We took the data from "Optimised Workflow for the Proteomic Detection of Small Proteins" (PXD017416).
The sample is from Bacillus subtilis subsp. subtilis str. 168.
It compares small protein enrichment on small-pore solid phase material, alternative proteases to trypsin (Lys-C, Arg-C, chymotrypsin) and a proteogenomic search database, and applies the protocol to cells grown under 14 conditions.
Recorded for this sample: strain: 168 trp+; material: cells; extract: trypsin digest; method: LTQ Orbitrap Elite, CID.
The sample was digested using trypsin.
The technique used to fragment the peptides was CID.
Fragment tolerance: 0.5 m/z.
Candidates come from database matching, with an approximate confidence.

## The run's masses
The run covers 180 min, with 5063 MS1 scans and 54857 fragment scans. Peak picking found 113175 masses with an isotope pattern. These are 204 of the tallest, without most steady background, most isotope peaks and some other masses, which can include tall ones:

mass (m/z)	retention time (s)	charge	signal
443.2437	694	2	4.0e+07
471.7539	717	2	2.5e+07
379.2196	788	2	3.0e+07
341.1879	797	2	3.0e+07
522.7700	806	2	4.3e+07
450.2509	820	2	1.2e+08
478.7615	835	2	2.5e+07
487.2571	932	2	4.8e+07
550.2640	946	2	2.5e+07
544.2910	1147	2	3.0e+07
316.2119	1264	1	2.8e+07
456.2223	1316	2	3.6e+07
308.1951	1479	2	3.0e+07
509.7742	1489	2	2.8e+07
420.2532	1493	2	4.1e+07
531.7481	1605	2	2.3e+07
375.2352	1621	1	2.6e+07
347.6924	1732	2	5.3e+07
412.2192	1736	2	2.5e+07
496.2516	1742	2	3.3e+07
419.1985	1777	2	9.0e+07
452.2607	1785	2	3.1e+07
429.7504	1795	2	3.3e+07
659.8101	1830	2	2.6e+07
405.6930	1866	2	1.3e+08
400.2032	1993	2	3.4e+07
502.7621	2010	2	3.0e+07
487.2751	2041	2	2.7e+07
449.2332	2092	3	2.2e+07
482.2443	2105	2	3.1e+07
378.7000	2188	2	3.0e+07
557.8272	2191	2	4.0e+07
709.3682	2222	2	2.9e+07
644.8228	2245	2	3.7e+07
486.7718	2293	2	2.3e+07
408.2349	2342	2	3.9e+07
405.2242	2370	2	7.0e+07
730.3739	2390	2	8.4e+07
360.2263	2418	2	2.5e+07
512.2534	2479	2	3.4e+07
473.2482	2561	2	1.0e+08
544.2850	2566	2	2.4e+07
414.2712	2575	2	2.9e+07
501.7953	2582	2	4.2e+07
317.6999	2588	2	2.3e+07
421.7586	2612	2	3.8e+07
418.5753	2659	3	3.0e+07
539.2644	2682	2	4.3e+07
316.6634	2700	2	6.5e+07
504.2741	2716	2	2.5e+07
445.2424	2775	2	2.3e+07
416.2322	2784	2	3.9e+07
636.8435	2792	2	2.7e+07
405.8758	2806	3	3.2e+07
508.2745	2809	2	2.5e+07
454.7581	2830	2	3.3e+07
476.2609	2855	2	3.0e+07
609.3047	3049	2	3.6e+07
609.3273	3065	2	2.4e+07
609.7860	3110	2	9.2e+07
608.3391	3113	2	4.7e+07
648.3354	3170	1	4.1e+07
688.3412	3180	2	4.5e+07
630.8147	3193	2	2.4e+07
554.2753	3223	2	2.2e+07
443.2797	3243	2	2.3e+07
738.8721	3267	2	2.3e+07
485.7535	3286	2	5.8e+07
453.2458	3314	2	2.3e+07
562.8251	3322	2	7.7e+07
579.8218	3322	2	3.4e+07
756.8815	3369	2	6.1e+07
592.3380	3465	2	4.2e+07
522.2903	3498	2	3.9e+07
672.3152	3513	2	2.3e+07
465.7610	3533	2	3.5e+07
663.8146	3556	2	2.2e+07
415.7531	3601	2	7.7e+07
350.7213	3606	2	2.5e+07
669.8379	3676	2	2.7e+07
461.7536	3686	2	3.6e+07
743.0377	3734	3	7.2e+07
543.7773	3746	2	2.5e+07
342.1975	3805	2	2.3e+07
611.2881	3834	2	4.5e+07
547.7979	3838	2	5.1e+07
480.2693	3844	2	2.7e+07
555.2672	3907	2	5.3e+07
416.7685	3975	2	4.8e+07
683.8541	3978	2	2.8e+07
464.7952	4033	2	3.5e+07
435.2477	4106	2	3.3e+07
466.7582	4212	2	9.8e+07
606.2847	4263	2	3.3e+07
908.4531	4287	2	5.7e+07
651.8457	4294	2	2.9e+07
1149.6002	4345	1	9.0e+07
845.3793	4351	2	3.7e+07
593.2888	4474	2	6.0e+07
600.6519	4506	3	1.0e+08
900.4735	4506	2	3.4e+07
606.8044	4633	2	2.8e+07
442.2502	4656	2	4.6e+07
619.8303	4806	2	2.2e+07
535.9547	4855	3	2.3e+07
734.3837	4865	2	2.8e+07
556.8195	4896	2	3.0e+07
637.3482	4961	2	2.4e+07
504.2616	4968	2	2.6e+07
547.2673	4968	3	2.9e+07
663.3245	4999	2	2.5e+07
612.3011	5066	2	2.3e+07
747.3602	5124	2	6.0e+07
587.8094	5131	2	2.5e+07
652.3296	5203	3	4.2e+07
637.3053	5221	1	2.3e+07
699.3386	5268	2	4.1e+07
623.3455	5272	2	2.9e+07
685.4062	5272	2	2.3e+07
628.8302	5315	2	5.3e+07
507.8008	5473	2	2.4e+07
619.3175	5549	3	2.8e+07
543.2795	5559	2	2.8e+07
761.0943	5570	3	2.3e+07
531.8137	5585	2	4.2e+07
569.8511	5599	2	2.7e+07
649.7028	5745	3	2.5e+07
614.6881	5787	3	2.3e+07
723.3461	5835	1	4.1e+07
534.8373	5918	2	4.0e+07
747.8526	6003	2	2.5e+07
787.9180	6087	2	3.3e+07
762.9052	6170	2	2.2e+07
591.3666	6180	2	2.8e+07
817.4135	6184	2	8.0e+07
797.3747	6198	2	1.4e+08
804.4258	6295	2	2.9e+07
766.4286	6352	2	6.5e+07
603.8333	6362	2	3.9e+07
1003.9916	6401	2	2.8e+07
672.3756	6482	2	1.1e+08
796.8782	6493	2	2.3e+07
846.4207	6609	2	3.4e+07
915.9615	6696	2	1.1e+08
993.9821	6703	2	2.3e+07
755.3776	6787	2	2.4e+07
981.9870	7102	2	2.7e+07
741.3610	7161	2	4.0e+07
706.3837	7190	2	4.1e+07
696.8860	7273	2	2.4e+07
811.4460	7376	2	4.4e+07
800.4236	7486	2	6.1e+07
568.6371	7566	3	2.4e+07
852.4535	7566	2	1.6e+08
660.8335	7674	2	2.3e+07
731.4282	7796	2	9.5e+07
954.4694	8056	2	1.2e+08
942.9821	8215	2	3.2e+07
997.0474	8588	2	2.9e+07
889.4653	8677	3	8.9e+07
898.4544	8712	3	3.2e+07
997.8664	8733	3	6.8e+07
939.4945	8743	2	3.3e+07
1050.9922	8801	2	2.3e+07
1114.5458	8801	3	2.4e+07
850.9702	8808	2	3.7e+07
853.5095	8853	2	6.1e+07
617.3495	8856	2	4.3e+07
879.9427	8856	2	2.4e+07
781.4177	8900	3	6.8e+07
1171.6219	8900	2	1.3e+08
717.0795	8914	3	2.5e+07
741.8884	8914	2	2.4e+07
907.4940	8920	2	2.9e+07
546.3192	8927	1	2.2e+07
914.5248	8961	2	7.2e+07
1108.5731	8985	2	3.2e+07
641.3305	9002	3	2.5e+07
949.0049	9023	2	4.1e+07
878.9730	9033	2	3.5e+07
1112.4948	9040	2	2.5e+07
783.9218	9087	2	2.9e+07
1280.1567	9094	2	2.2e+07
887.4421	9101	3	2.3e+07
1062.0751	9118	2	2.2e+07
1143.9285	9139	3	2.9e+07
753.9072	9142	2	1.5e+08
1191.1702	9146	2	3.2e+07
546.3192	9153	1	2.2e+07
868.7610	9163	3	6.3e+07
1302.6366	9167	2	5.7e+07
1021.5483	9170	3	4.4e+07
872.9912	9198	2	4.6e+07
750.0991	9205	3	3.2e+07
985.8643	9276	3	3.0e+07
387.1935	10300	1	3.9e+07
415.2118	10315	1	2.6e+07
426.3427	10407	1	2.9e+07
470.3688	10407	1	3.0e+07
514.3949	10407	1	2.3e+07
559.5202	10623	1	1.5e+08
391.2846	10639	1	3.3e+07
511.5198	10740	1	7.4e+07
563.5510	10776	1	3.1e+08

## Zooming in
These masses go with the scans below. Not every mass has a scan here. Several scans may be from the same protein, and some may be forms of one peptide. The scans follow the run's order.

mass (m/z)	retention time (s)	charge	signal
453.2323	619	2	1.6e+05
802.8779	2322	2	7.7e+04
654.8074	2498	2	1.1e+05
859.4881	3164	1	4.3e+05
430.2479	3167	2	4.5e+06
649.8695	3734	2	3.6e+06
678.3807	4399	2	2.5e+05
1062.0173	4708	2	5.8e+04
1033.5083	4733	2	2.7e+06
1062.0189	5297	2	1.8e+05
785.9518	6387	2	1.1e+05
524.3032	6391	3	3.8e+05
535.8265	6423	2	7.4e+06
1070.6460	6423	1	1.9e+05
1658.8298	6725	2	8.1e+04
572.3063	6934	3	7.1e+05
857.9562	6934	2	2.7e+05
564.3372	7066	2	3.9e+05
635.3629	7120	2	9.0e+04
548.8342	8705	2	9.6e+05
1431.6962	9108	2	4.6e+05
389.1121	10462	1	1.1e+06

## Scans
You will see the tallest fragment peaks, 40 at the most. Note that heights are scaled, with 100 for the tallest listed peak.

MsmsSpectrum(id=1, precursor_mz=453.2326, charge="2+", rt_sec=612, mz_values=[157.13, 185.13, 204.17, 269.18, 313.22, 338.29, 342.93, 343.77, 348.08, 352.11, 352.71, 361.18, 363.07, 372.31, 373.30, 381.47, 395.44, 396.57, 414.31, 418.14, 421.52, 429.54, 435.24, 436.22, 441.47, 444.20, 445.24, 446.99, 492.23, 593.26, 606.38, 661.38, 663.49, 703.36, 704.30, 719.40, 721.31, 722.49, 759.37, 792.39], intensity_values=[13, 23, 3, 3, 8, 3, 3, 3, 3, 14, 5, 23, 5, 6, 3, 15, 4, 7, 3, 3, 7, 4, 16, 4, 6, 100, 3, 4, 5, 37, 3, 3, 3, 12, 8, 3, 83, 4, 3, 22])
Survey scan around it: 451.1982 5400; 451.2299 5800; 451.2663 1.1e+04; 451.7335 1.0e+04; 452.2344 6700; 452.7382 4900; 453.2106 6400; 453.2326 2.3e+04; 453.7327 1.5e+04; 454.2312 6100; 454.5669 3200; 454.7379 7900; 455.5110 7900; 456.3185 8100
Best hit: IAQTETDK [very strong]
Protein: Negative regulator of genetic competence ClpC/MecB (clpC, P37571)
Marked peaks: 157.13 [a_2]; 185.13 [b_2]; 313.22 [b_3]; 352.11 [y_6-H2O++]; 361.18 [y_6++]; 363.07 [y_3]; 414.31 [b_4]; 444.20 [precursor-H2O++]; 492.23 [y_4]; 593.26 [y_5]; 703.36 [y_6-H2O]; 721.31 [y_6]; 722.49 [y_6 iso1]; 759.37 [b_7]; 792.39 [y_7]

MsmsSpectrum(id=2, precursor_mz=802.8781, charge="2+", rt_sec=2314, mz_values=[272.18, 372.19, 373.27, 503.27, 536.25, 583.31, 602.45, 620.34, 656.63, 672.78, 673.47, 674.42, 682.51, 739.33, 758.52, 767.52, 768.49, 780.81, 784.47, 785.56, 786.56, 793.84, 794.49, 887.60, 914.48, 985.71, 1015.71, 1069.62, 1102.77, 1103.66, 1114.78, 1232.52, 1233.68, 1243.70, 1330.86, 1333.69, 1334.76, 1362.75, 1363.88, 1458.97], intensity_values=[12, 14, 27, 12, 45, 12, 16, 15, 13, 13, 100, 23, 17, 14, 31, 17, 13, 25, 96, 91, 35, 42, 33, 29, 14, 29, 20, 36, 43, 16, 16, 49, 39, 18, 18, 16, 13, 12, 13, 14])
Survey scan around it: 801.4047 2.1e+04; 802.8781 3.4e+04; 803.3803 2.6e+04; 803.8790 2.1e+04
Best hit: (+57.02)-GQEMSQTIHYTPR [moderate]
Protein: Negative regulator of genetic competence ClpC/MecB (clpC, P37571), if the peptide is right
Marked peaks: 272.18 [y_2]; 372.19 [b_3]; 373.27 [y_3]; 503.27 [b_4]; 536.25 [y_4]; 673.47 [y_5]; 674.42 [y_5 iso1]; 786.56 [y_6]; 793.84 [precursor-H2O++]; 887.60 [y_7]; 914.48 [b_8-H2O]; 1015.71 [y_8]; 1069.62 [b_9]; 1102.77 [y_9]; 1103.66 [y_9 iso1]; 1232.52 [b_10]; 1233.68 [y_10]; 1333.69 [b_11]; 1334.76 [b_11 iso1]; 1362.75 [y_11]; 1363.88 [y_11 iso1]

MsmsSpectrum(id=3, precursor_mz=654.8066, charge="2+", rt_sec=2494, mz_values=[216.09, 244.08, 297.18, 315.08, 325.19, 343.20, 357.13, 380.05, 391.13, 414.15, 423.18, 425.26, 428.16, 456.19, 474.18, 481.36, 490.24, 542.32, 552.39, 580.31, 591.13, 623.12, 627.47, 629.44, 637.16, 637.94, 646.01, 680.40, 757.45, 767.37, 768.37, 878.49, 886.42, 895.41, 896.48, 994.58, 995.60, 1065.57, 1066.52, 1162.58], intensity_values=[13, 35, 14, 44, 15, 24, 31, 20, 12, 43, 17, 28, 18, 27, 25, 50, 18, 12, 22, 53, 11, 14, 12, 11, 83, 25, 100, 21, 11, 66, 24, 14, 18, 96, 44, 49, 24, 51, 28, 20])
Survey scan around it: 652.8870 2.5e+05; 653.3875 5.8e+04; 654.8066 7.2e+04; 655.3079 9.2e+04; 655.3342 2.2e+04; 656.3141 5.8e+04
Best hit: (+57.02)-DAAVQSQEFEK [moderate]
Protein: Negative regulator of genetic competence ClpC/MecB (clpC, P37571), if the peptide is right
Marked peaks: 216.09 [a_2]; 244.08 [b_2]; 297.18 [b_3-H2O]; 315.08 [b_3]; 414.15 [b_4]; 423.18 [y_3]; 542.32 [b_5]; 552.39 [y_4]; 629.44 [b_6]; 646.01 [precursor-H2O++]; 680.40 [y_5]; 757.45 [b_7]; 767.37 [y_6]; 768.37 [y_6 iso1]; 878.49 [y_7-NH3]; 886.42 [b_8]; 895.41 [y_7]; 896.48 [y_7 iso1]; 994.58 [y_8]; 995.60 [y_8 iso1]; 1065.57 [y_9]; 1066.52 [y_9 iso1]; 1162.58 [b_10]

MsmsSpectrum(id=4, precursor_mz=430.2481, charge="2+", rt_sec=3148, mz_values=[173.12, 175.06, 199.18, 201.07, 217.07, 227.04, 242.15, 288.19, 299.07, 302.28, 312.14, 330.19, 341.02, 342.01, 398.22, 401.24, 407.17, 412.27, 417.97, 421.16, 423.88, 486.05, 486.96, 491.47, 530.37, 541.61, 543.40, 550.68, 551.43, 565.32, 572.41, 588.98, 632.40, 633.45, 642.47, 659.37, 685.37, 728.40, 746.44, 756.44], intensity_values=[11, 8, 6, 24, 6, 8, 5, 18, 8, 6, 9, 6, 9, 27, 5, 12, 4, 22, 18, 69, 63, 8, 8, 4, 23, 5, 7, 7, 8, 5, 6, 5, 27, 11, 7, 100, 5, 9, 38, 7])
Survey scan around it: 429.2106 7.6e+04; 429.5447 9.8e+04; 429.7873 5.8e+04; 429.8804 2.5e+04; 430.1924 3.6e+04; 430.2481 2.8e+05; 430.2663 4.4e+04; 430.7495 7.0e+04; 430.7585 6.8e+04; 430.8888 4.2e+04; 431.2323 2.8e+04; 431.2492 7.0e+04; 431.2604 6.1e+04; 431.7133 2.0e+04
Best hit: LSEELLR [very strong]
Protein: Negative regulator of genetic competence ClpC/MecB (clpC, P37571)
Marked peaks: 173.12 [a_2]; 175.06 [y_1]; 201.07 [b_2]; 288.19 [y_2]; 302.28 [a_3]; 312.14 [b_3-H2O]; 330.19 [b_3]; 401.24 [y_3]; 421.16 [precursor-H2O++]; 530.37 [y_4]; 572.41 [b_5]; 659.37 [y_5]; 685.37 [b_6]; 728.40 [y_6-H2O]; 746.44 [y_6]

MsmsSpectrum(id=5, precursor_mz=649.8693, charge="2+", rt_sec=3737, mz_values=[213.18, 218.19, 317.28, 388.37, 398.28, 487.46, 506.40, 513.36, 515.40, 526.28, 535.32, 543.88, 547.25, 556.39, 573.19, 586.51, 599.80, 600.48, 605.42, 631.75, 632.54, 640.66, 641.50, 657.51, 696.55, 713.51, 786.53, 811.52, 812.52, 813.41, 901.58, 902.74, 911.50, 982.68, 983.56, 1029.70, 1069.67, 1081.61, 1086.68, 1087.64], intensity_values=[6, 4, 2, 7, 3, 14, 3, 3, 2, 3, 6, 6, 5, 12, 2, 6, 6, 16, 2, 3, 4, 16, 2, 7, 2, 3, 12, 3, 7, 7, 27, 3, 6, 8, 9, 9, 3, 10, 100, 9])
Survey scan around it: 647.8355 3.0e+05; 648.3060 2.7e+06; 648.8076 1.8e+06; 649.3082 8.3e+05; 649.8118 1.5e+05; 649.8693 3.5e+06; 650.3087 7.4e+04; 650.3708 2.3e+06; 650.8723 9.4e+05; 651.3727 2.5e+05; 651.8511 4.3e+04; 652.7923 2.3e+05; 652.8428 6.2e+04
Best hit: VIGQDEAVVAVAK [very strong]
Protein: Negative regulator of genetic competence ClpC/MecB (clpC, P37571)
Marked peaks: 213.18 [b_2]; 218.19 [y_2]; 317.28 [y_3]; 388.37 [y_4]; 398.28 [b_4]; 487.46 [y_5]; 506.40 [y_10-H2O++]; 513.36 [b_5]; 515.40 [y_10++]; 543.88 [y_11++]; 586.51 [y_6]; 600.48 [y_12++]; 657.51 [y_7]; 696.55 [b_7-NH3]; 713.51 [b_7]; 786.53 [y_8]; 812.52 [b_8]; 901.58 [y_9]; 902.74 [y_9 iso1]; 911.50 [b_9]; 982.68 [b_10]; 1029.70 [y_10]; 1069.67 [y_11-NH3]; 1081.61 [b_11]; 1086.68 [y_11]; 1087.64 [y_11 iso1]

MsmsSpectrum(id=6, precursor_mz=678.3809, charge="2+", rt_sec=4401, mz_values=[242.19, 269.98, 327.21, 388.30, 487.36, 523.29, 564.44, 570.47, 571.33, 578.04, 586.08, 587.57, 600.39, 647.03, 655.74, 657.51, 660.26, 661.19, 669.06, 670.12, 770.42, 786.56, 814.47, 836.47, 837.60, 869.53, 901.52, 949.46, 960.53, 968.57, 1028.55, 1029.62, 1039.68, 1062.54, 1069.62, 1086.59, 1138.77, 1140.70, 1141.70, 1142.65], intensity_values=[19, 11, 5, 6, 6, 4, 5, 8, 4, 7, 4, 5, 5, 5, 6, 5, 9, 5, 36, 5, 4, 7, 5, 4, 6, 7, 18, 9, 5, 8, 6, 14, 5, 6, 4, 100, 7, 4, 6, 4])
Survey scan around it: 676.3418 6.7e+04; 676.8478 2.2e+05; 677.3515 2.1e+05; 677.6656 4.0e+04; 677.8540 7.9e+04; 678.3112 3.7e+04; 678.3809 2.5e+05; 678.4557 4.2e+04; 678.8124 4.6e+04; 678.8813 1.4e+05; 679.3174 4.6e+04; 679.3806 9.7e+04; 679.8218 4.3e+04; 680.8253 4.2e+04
Against scan 5, this peptide measures about 57.02 Da heavier. Recurring here: that scan's y_4, y_5, y_7, y_8, y_9, y_10, y_11 and y_12++. Shifted by that mass: scan 5's b_5 to 570.47, b_7 to 770.42, b_8 to 869.53, b_9 to 968.57, b_10 to 1039.68.
Best hit: (+57.02)-VIGQDEAVVAVAK [moderate]
Protein: Negative regulator of genetic competence ClpC/MecB (clpC, P37571), if the peptide is right
Marked peaks: 242.19 [a_2]; 327.21 [b_3]; 388.30 [y_4]; 487.36 [y_5]; 570.47 [b_5]; 600.39 [y_12++]; 657.51 [y_7]; 669.06 [precursor-H2O++]; 770.42 [b_7]; 786.56 [y_8]; 869.53 [b_8]; 901.52 [y_9]; 968.57 [b_9]; 1029.62 [y_10]; 1039.68 [b_10]; 1069.62 [y_11-NH3]; 1086.59 [y_11]; 1138.77 [b_11]

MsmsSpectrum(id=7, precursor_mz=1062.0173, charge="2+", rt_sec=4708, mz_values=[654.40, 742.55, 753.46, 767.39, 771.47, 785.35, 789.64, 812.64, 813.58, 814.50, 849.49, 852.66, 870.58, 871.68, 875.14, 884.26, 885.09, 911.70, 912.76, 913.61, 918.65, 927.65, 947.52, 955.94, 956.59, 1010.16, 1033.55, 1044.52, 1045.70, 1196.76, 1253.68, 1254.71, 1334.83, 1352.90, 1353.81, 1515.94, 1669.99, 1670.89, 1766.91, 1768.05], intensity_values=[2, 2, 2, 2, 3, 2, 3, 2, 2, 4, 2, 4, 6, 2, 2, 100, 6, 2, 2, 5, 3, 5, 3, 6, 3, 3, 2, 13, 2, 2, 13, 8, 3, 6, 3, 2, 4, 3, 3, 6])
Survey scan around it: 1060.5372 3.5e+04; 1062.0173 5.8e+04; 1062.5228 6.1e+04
Best hit: LVGSPPGYVGYDEGGQLTE(+57.02)K [weak]
Protein: Negative regulator of genetic competence ClpC/MecB (clpC, P37571), if the peptide is right
Marked peaks: 753.46 [b_8-H2O]; 789.64 [y_7]; 852.66 [b_9-H2O]; 870.58 [b_9]; 871.68 [b_9 iso1]; 875.14 [y_16-H2O++]; 884.26 [y_16++]; 918.65 [y_8]; 927.65 [b_10]; 1033.55 [y_9]; 1253.68 [y_11]; 1254.71 [y_11 iso1]; 1352.90 [y_12]; 1353.81 [y_12 iso1]; 1515.94 [y_13]; 1669.99 [y_15]; 1670.89 [y_15 iso1]; 1766.91 [y_16]

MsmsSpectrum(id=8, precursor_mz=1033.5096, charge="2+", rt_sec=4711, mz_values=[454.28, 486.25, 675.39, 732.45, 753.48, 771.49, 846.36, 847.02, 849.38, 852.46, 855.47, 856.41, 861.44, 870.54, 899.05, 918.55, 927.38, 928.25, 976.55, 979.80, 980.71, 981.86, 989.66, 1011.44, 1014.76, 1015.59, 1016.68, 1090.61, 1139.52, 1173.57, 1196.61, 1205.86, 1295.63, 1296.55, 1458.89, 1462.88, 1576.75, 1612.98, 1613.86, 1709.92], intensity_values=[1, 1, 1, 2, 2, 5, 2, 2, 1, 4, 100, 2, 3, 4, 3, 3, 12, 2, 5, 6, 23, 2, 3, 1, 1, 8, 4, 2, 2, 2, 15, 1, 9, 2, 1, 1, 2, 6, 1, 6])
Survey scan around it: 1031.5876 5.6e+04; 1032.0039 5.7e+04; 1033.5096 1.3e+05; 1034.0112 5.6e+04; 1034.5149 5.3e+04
Best hit: LVGSPPGYVGYDEGGQLTEK [very strong]
Protein: Negative regulator of genetic competence ClpC/MecB (clpC, P37571)
Marked peaks: 454.28 [b_5]; 675.39 [y_6]; 732.45 [y_7]; 753.48 [b_8-H2O]; 771.49 [b_8]; 852.46 [b_9-H2O]; 855.47 [y_16++]; 861.44 [y_8]; 870.54 [b_9]; 899.05 [y_17++]; 918.55 [y_18-H2O++]; 927.38 [y_18++ or b_10]; 976.55 [y_9]; 1090.61 [b_11]; 1196.61 [y_11]; 1295.63 [y_12]; 1296.55 [y_12 iso1]; 1576.75 [b_16]; 1612.98 [y_15]; 1613.86 [y_15 iso1]; 1709.92 [y_16]

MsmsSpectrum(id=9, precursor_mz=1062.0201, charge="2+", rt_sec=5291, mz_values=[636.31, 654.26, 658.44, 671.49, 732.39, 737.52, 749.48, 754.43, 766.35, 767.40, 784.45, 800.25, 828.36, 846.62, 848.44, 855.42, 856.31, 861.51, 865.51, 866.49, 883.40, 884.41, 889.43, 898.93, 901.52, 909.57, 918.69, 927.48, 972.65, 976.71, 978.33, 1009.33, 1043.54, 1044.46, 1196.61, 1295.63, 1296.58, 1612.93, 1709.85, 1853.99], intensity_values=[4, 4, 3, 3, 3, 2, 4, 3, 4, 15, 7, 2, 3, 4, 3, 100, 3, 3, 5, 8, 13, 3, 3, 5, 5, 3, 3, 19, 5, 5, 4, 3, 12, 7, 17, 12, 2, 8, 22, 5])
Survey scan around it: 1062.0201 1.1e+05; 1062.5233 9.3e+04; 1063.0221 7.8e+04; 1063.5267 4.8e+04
Best hit: (+57.02)-LVGSPPGYVGYDEGGQLTEK [very weak]
Protein: Negative regulator of genetic competence ClpC/MecB (clpC, P37571), if the peptide is right
Marked peaks: 658.44 [y_6-NH3]; 732.39 [y_7]; 749.48 [y_14-H2O++]; 828.36 [b_8]; 846.62 [y_16-H2O++]; 855.42 [y_16++]; 861.51 [y_8]; 898.93 [y_17++]; 909.57 [b_9-H2O]; 927.48 [b_9]; 976.71 [y_9]; 1196.61 [y_11]; 1295.63 [y_12]; 1296.58 [y_12 iso1]; 1612.93 [y_15]; 1709.85 [y_16]; 1853.99 [y_18]

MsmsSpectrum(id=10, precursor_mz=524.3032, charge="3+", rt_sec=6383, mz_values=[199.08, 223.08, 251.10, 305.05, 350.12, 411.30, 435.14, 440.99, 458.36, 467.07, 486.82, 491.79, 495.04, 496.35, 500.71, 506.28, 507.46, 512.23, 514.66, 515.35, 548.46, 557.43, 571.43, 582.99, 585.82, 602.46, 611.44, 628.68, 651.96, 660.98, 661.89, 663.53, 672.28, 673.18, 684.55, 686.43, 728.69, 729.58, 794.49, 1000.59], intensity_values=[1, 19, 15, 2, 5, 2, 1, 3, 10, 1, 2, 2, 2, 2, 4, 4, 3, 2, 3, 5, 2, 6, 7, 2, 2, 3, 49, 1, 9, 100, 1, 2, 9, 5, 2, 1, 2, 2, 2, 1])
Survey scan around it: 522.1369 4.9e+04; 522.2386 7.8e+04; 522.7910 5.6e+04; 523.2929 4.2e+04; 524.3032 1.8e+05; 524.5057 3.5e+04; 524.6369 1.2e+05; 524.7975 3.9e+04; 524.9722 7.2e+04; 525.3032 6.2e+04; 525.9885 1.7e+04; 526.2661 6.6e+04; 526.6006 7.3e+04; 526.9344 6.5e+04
Best hit: SYVGTEHILLGLIR [very strong]
Protein: Negative regulator of genetic competence ClpC/MecB (clpC, P37571)
Marked peaks: 223.08 [a_2]; 251.10 [b_2]; 350.12 [b_3]; 458.36 [y_4]; 500.71 [b_9++]; 548.46 [b_10-H2O++]; 557.43 [b_10++]; 571.43 [y_5]; 582.99 [y_10++]; 585.82 [b_11++]; 602.46 [y_11-H2O++]; 611.44 [y_11++]; 651.96 [y_12-H2O++]; 660.98 [y_12++]; 684.55 [y_6]; 1000.59 [b_9]

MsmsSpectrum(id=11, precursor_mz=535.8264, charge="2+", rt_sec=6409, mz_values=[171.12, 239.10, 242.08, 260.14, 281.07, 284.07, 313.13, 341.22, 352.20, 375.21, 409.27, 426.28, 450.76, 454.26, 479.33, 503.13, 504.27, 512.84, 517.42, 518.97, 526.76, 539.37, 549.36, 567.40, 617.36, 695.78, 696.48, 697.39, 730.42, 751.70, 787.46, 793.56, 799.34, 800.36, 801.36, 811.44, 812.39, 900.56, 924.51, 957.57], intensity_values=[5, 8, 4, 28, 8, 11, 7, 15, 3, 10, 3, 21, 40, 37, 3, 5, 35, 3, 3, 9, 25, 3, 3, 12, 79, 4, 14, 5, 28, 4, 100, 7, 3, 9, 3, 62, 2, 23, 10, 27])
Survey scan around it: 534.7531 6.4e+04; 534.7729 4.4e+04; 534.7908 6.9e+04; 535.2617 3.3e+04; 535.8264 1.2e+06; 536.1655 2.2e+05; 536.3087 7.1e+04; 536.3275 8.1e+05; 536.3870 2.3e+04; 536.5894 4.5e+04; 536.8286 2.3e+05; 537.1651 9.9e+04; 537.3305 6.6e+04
Best hit: LGLGLIEDIK [very strong]
Protein: Phosphopentomutase (drm, P46353)
Marked peaks: 171.12 [b_2]; 260.14 [y_2]; 284.07 [b_3]; 313.13 [a_4]; 341.22 [b_4]; 375.21 [y_3]; 426.28 [a_5]; 450.76 [y_8++]; 454.26 [b_5]; 479.33 [y_9++]; 504.27 [y_4]; 526.76 [precursor-H2O++]; 539.37 [a_6]; 549.36 [b_6-H2O]; 567.40 [b_6]; 617.36 [y_5]; 696.48 [b_7]; 697.39 [b_7 iso1]; 730.42 [y_6]; 787.46 [y_7]; 793.56 [b_8-H2O]; 811.44 [b_8]; 812.39 [b_8 iso1]; 900.56 [y_8]; 924.51 [b_9]; 957.57 [y_9]

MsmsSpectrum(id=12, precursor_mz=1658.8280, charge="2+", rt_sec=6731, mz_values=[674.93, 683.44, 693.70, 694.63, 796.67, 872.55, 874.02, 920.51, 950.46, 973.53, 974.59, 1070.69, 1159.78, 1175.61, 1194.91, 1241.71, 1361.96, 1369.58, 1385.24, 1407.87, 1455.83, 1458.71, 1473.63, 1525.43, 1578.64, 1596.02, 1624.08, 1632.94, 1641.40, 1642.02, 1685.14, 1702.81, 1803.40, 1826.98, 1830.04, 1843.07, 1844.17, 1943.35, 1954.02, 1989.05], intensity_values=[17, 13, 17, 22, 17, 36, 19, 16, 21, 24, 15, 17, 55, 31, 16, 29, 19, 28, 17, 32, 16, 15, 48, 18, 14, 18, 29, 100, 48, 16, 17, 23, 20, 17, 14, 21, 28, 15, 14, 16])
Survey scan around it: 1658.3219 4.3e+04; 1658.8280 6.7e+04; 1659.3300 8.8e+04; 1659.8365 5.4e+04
Best hit: QQVLQLLGSNETGSSAAGTNSNANTPTLDSLAR selected as M+1 [weak]
Protein: Negative regulator of genetic competence ClpC/MecB (clpC, P37571), if the peptide is right
Marked peaks: 872.55 [y_8]; 950.46 [b_9-NH3]; 973.53 [y_9]; 974.59 [y_9 iso1]; 1070.69 [y_10-NH3]; 1455.83 [b_14]; 1473.63 [y_14]; 1702.81 [y_17]; 1843.07 [b_19]; 1844.17 [b_19 iso1]

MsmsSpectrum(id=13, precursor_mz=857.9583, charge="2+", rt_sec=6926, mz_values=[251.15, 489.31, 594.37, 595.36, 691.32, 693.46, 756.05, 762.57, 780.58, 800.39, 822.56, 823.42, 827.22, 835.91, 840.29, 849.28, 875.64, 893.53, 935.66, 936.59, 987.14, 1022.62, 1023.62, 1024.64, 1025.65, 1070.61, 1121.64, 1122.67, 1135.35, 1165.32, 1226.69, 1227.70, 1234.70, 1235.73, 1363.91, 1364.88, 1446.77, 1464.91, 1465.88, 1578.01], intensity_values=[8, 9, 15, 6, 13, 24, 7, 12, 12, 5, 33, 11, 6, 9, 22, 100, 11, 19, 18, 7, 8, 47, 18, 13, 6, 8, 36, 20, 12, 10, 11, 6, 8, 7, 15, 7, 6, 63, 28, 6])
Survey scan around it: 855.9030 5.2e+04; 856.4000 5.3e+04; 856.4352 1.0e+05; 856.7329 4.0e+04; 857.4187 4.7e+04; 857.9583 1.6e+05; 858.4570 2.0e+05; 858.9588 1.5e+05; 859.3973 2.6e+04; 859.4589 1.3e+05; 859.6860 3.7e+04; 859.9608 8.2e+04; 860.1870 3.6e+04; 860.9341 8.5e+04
Best hit: HLTEIVSLMSDQLTK [very strong]
Protein: Negative regulator of genetic competence ClpC/MecB (clpC, P37571)
Marked peaks: 251.15 [b_2]; 489.31 [y_4]; 594.37 [b_5]; 595.36 [b_5 iso1]; 691.32 [y_6]; 693.46 [b_6]; 762.57 [b_7-H2O]; 780.58 [b_7]; 822.56 [y_7]; 823.42 [y_7 iso1]; 849.28 [precursor-H2O++]; 875.64 [b_8-H2O]; 893.53 [b_8]; 935.66 [y_8]; 936.59 [y_8 iso1]; 1022.62 [y_9]; 1023.62 [y_9 iso1]; 1121.64 [y_10]; 1122.67 [y_10 iso1]; 1226.69 [b_11]; 1227.70 [b_11 iso1]; 1234.70 [y_11]; 1235.73 [y_11 iso1]; 1363.91 [y_12]; 1364.88 [y_12 iso1]; 1446.77 [y_13-H2O]; 1464.91 [y_13]; 1465.88 [y_13 iso1]; 1578.01 [y_14]

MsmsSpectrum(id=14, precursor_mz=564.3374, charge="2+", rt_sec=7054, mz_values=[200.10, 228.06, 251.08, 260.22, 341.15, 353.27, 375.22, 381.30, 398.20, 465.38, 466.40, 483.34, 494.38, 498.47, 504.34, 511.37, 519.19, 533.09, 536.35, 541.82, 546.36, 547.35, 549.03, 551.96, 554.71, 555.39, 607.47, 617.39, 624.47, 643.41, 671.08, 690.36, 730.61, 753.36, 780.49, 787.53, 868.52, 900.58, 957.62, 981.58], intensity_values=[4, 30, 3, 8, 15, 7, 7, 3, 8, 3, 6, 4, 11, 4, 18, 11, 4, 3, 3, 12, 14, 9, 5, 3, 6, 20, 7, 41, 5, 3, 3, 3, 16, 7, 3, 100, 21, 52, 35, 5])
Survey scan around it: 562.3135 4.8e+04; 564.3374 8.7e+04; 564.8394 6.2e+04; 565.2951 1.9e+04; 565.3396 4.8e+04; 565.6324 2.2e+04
Against scan 11, this peptide measures about 57.02 Da heavier. Shared peaks include scan 11's y_2, y_3, y_4, y_5, y_6, y_7, y_8 and y_9. Moved by the same mass: that scan's b_2 to 228.06, b_3 to 341.15, b_4 to 398.20, b_5 to 511.37, b_6 to 624.47.
Best hit: (+57.02)-LGLGLIEDIK [moderate]
Protein: Phosphopentomutase (drm, P46353), if the peptide is right
Marked peaks: 200.10 [a_2]; 228.06 [b_2]; 260.22 [y_2]; 341.15 [b_3]; 375.22 [y_3]; 381.30 [b_4-NH3]; 398.20 [b_4]; 483.34 [a_5]; 494.38 [b_5-NH3]; 504.34 [y_4]; 511.37 [b_5]; 555.39 [precursor-H2O++]; 617.39 [y_5]; 624.47 [b_6]; 730.61 [y_6]; 753.36 [b_7]; 787.53 [y_7]; 868.52 [b_8]; 900.58 [y_8]; 957.62 [y_9]; 981.58 [b_9]

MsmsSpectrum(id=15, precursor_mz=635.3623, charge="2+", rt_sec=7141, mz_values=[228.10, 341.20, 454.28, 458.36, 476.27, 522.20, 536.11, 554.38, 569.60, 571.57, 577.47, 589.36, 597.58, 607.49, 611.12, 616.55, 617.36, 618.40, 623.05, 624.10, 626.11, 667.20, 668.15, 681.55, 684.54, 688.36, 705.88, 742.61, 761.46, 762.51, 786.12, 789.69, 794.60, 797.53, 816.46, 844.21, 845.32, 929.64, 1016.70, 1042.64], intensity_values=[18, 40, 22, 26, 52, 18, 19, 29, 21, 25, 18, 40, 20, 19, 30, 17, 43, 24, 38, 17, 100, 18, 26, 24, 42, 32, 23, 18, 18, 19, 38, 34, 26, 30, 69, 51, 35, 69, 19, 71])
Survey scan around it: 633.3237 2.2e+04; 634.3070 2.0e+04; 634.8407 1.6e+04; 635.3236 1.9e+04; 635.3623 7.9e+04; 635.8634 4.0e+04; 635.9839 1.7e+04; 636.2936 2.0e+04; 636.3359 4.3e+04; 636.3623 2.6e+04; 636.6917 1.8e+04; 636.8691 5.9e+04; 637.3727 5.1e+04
Best hit: NILLQVLEDGR [very strong]
Protein: Negative regulator of genetic competence ClpC/MecB (clpC, P37571)
Marked peaks: 228.10 [b_2]; 341.20 [b_3]; 454.28 [b_4]; 476.27 [y_4]; 522.20 [y_9++]; 554.38 [a_5]; 569.60 [y_10-H2O++]; 589.36 [y_5]; 626.11 [precursor-H2O++]; 681.55 [b_6]; 688.36 [y_6]; 794.60 [b_7]; 816.46 [y_7]; 929.64 [y_8]; 1042.64 [y_9]

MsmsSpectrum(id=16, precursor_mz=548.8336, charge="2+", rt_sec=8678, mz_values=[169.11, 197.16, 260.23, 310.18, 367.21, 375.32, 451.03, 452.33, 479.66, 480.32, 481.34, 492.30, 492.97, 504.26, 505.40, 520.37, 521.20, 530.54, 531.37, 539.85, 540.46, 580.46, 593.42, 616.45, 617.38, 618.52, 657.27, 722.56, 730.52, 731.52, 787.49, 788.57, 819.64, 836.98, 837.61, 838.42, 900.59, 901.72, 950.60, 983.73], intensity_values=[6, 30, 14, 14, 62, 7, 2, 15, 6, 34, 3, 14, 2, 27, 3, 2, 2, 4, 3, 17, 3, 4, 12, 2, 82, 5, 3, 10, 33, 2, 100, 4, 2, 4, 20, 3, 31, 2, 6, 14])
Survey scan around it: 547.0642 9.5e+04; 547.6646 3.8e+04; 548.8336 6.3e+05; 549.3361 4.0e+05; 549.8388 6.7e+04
Compared with scan 11, this peptide measures about 26.01 Da heavier. Shared peaks include that scan's y_2, y_3, y_4, y_5, y_6, y_7, y_8 and y_8++. Moved by the same mass: that scan's b_2 to 197.16, b_3 to 310.18, b_4 to 367.21, b_5 to 480.32, b_6 to 593.42.
Best hit: (+26.02)-LGLGLIEDIK [strong]
Protein: Phosphopentomutase (drm, P46353)
Marked peaks: 169.11 [a_2]; 197.16 [b_2]; 260.23 [y_2]; 310.18 [b_3]; 367.21 [b_4]; 375.32 [y_3]; 451.03 [y_8++]; 452.33 [a_5]; 480.32 [b_5]; 481.34 [b_5 iso1]; 504.26 [y_4]; 505.40 [y_4 iso1]; 539.85 [precursor-H2O++]; 593.42 [b_6]; 617.38 [y_5]; 618.52 [y_5 iso1]; 722.56 [b_7]; 730.52 [y_6]; 731.52 [y_6 iso1]; 787.49 [y_7]; 788.57 [y_7 iso1]; 819.64 [b_8-H2O]; 837.61 [b_8]; 838.42 [b_8 iso1]; 900.59 [y_8]; 901.72 [y_8 iso1]; 950.60 [b_9]

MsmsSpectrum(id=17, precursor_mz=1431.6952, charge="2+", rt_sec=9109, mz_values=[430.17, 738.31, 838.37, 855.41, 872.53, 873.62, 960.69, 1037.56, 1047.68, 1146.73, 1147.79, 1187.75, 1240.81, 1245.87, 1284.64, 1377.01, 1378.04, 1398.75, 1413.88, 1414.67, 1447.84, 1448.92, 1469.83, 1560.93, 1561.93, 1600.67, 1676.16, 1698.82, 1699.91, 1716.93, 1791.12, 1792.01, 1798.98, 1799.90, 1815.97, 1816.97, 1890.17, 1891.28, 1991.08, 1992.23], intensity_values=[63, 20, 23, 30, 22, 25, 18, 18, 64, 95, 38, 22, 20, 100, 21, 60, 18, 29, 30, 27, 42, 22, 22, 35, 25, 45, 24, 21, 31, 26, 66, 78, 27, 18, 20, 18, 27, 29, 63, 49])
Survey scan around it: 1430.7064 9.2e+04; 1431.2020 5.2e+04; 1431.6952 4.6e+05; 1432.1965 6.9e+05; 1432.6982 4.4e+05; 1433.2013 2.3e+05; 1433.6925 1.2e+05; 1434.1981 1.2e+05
Best hit: QGQENSEVTVDDIAMVVSSWTGVPVSK [very strong]
Protein: Negative regulator of genetic competence ClpC/MecB (clpC, P37571)
Marked peaks: 430.17 [y_4]; 838.37 [y_16++]; 855.41 [b_8-NH3]; 872.53 [b_8]; 873.62 [y_8]; 960.69 [y_9]; 1047.68 [y_10]; 1146.73 [y_11]; 1147.79 [y_11 iso1]; 1187.75 [b_11]; 1245.87 [y_12]; 1284.64 [b_12-H2O]; 1377.01 [y_13]; 1378.04 [y_13 iso1]; 1398.75 [b_13-NH3]; 1447.84 [y_14]; 1448.92 [y_14 iso1]; 1469.83 [b_14-NH3]; 1560.93 [y_15]; 1561.93 [y_15 iso1]; 1676.16 [y_16]; 1698.82 [b_16-H2O]; 1699.91 [b_16-NH3]; 1716.93 [b_16]; 1791.12 [y_17]; 1792.01 [y_17 iso1]; 1798.98 [b_17-NH3]; 1799.90 [b_17-NH3 iso1]; 1815.97 [b_17]; 1816.97 [b_17 iso1]; 1890.17 [y_18]; 1891.28 [y_18 iso1]; 1991.08 [y_19]; 1992.23 [y_19 iso1]

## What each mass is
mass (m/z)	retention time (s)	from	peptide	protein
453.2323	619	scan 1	IAQTETDK	clpC
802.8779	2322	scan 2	(+57.02)-GQEMSQTIHYTPR (uncertain)	clpC, if the peptide is right
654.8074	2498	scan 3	(+57.02)-DAAVQSQEFEK (uncertain)	clpC, if the peptide is right
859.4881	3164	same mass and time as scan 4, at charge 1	LSEELLR	clpC
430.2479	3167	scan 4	LSEELLR	clpC
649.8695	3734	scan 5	VIGQDEAVVAVAK	clpC
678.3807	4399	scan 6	(+57.02)-VIGQDEAVVAVAK (uncertain)	clpC, if the peptide is right
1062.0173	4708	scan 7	LVGSPPGYVGYDEGGQLTE(+57.02)K (uncertain)	clpC, if the peptide is right
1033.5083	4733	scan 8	LVGSPPGYVGYDEGGQLTEK	clpC
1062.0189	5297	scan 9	(+57.02)-LVGSPPGYVGYDEGGQLTEK (only a guess)	clpC, if the peptide is right
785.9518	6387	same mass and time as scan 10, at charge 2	SYVGTEHILLGLIR	clpC
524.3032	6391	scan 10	SYVGTEHILLGLIR	clpC
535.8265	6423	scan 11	LGLGLIEDIK	drm
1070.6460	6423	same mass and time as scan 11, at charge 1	LGLGLIEDIK	drm
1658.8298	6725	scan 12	QQVLQLLGSNETGSSAAGTNSNANTPTLDSLAR selected as M+1 (uncertain)	clpC, if the peptide is right
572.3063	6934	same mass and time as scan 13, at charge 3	HLTEIVSLMSDQLTK	clpC
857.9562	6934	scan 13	HLTEIVSLMSDQLTK	clpC
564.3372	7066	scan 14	(+57.02)-LGLGLIEDIK (uncertain)	drm, if the peptide is right
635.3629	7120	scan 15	NILLQVLEDGR	clpC
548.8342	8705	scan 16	(+26.02)-LGLGLIEDIK	drm
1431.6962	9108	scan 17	QGQENSEVTVDDIAMVVSSWTGVPVSK	clpC
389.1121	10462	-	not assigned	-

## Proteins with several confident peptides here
- Scans 1, 4, 5, 8, 10, 13, 15 and 17: 8 peptides of Negative regulator of genetic competence ClpC/MecB (clpC, P37571). These scans cover residues 101-114, 464-498, 510-522, 586-605, 628-638, 718-732 and 777-783 of its 810 residues. Scans 2, 3, 6, 7, 9 and 12 may belong here too.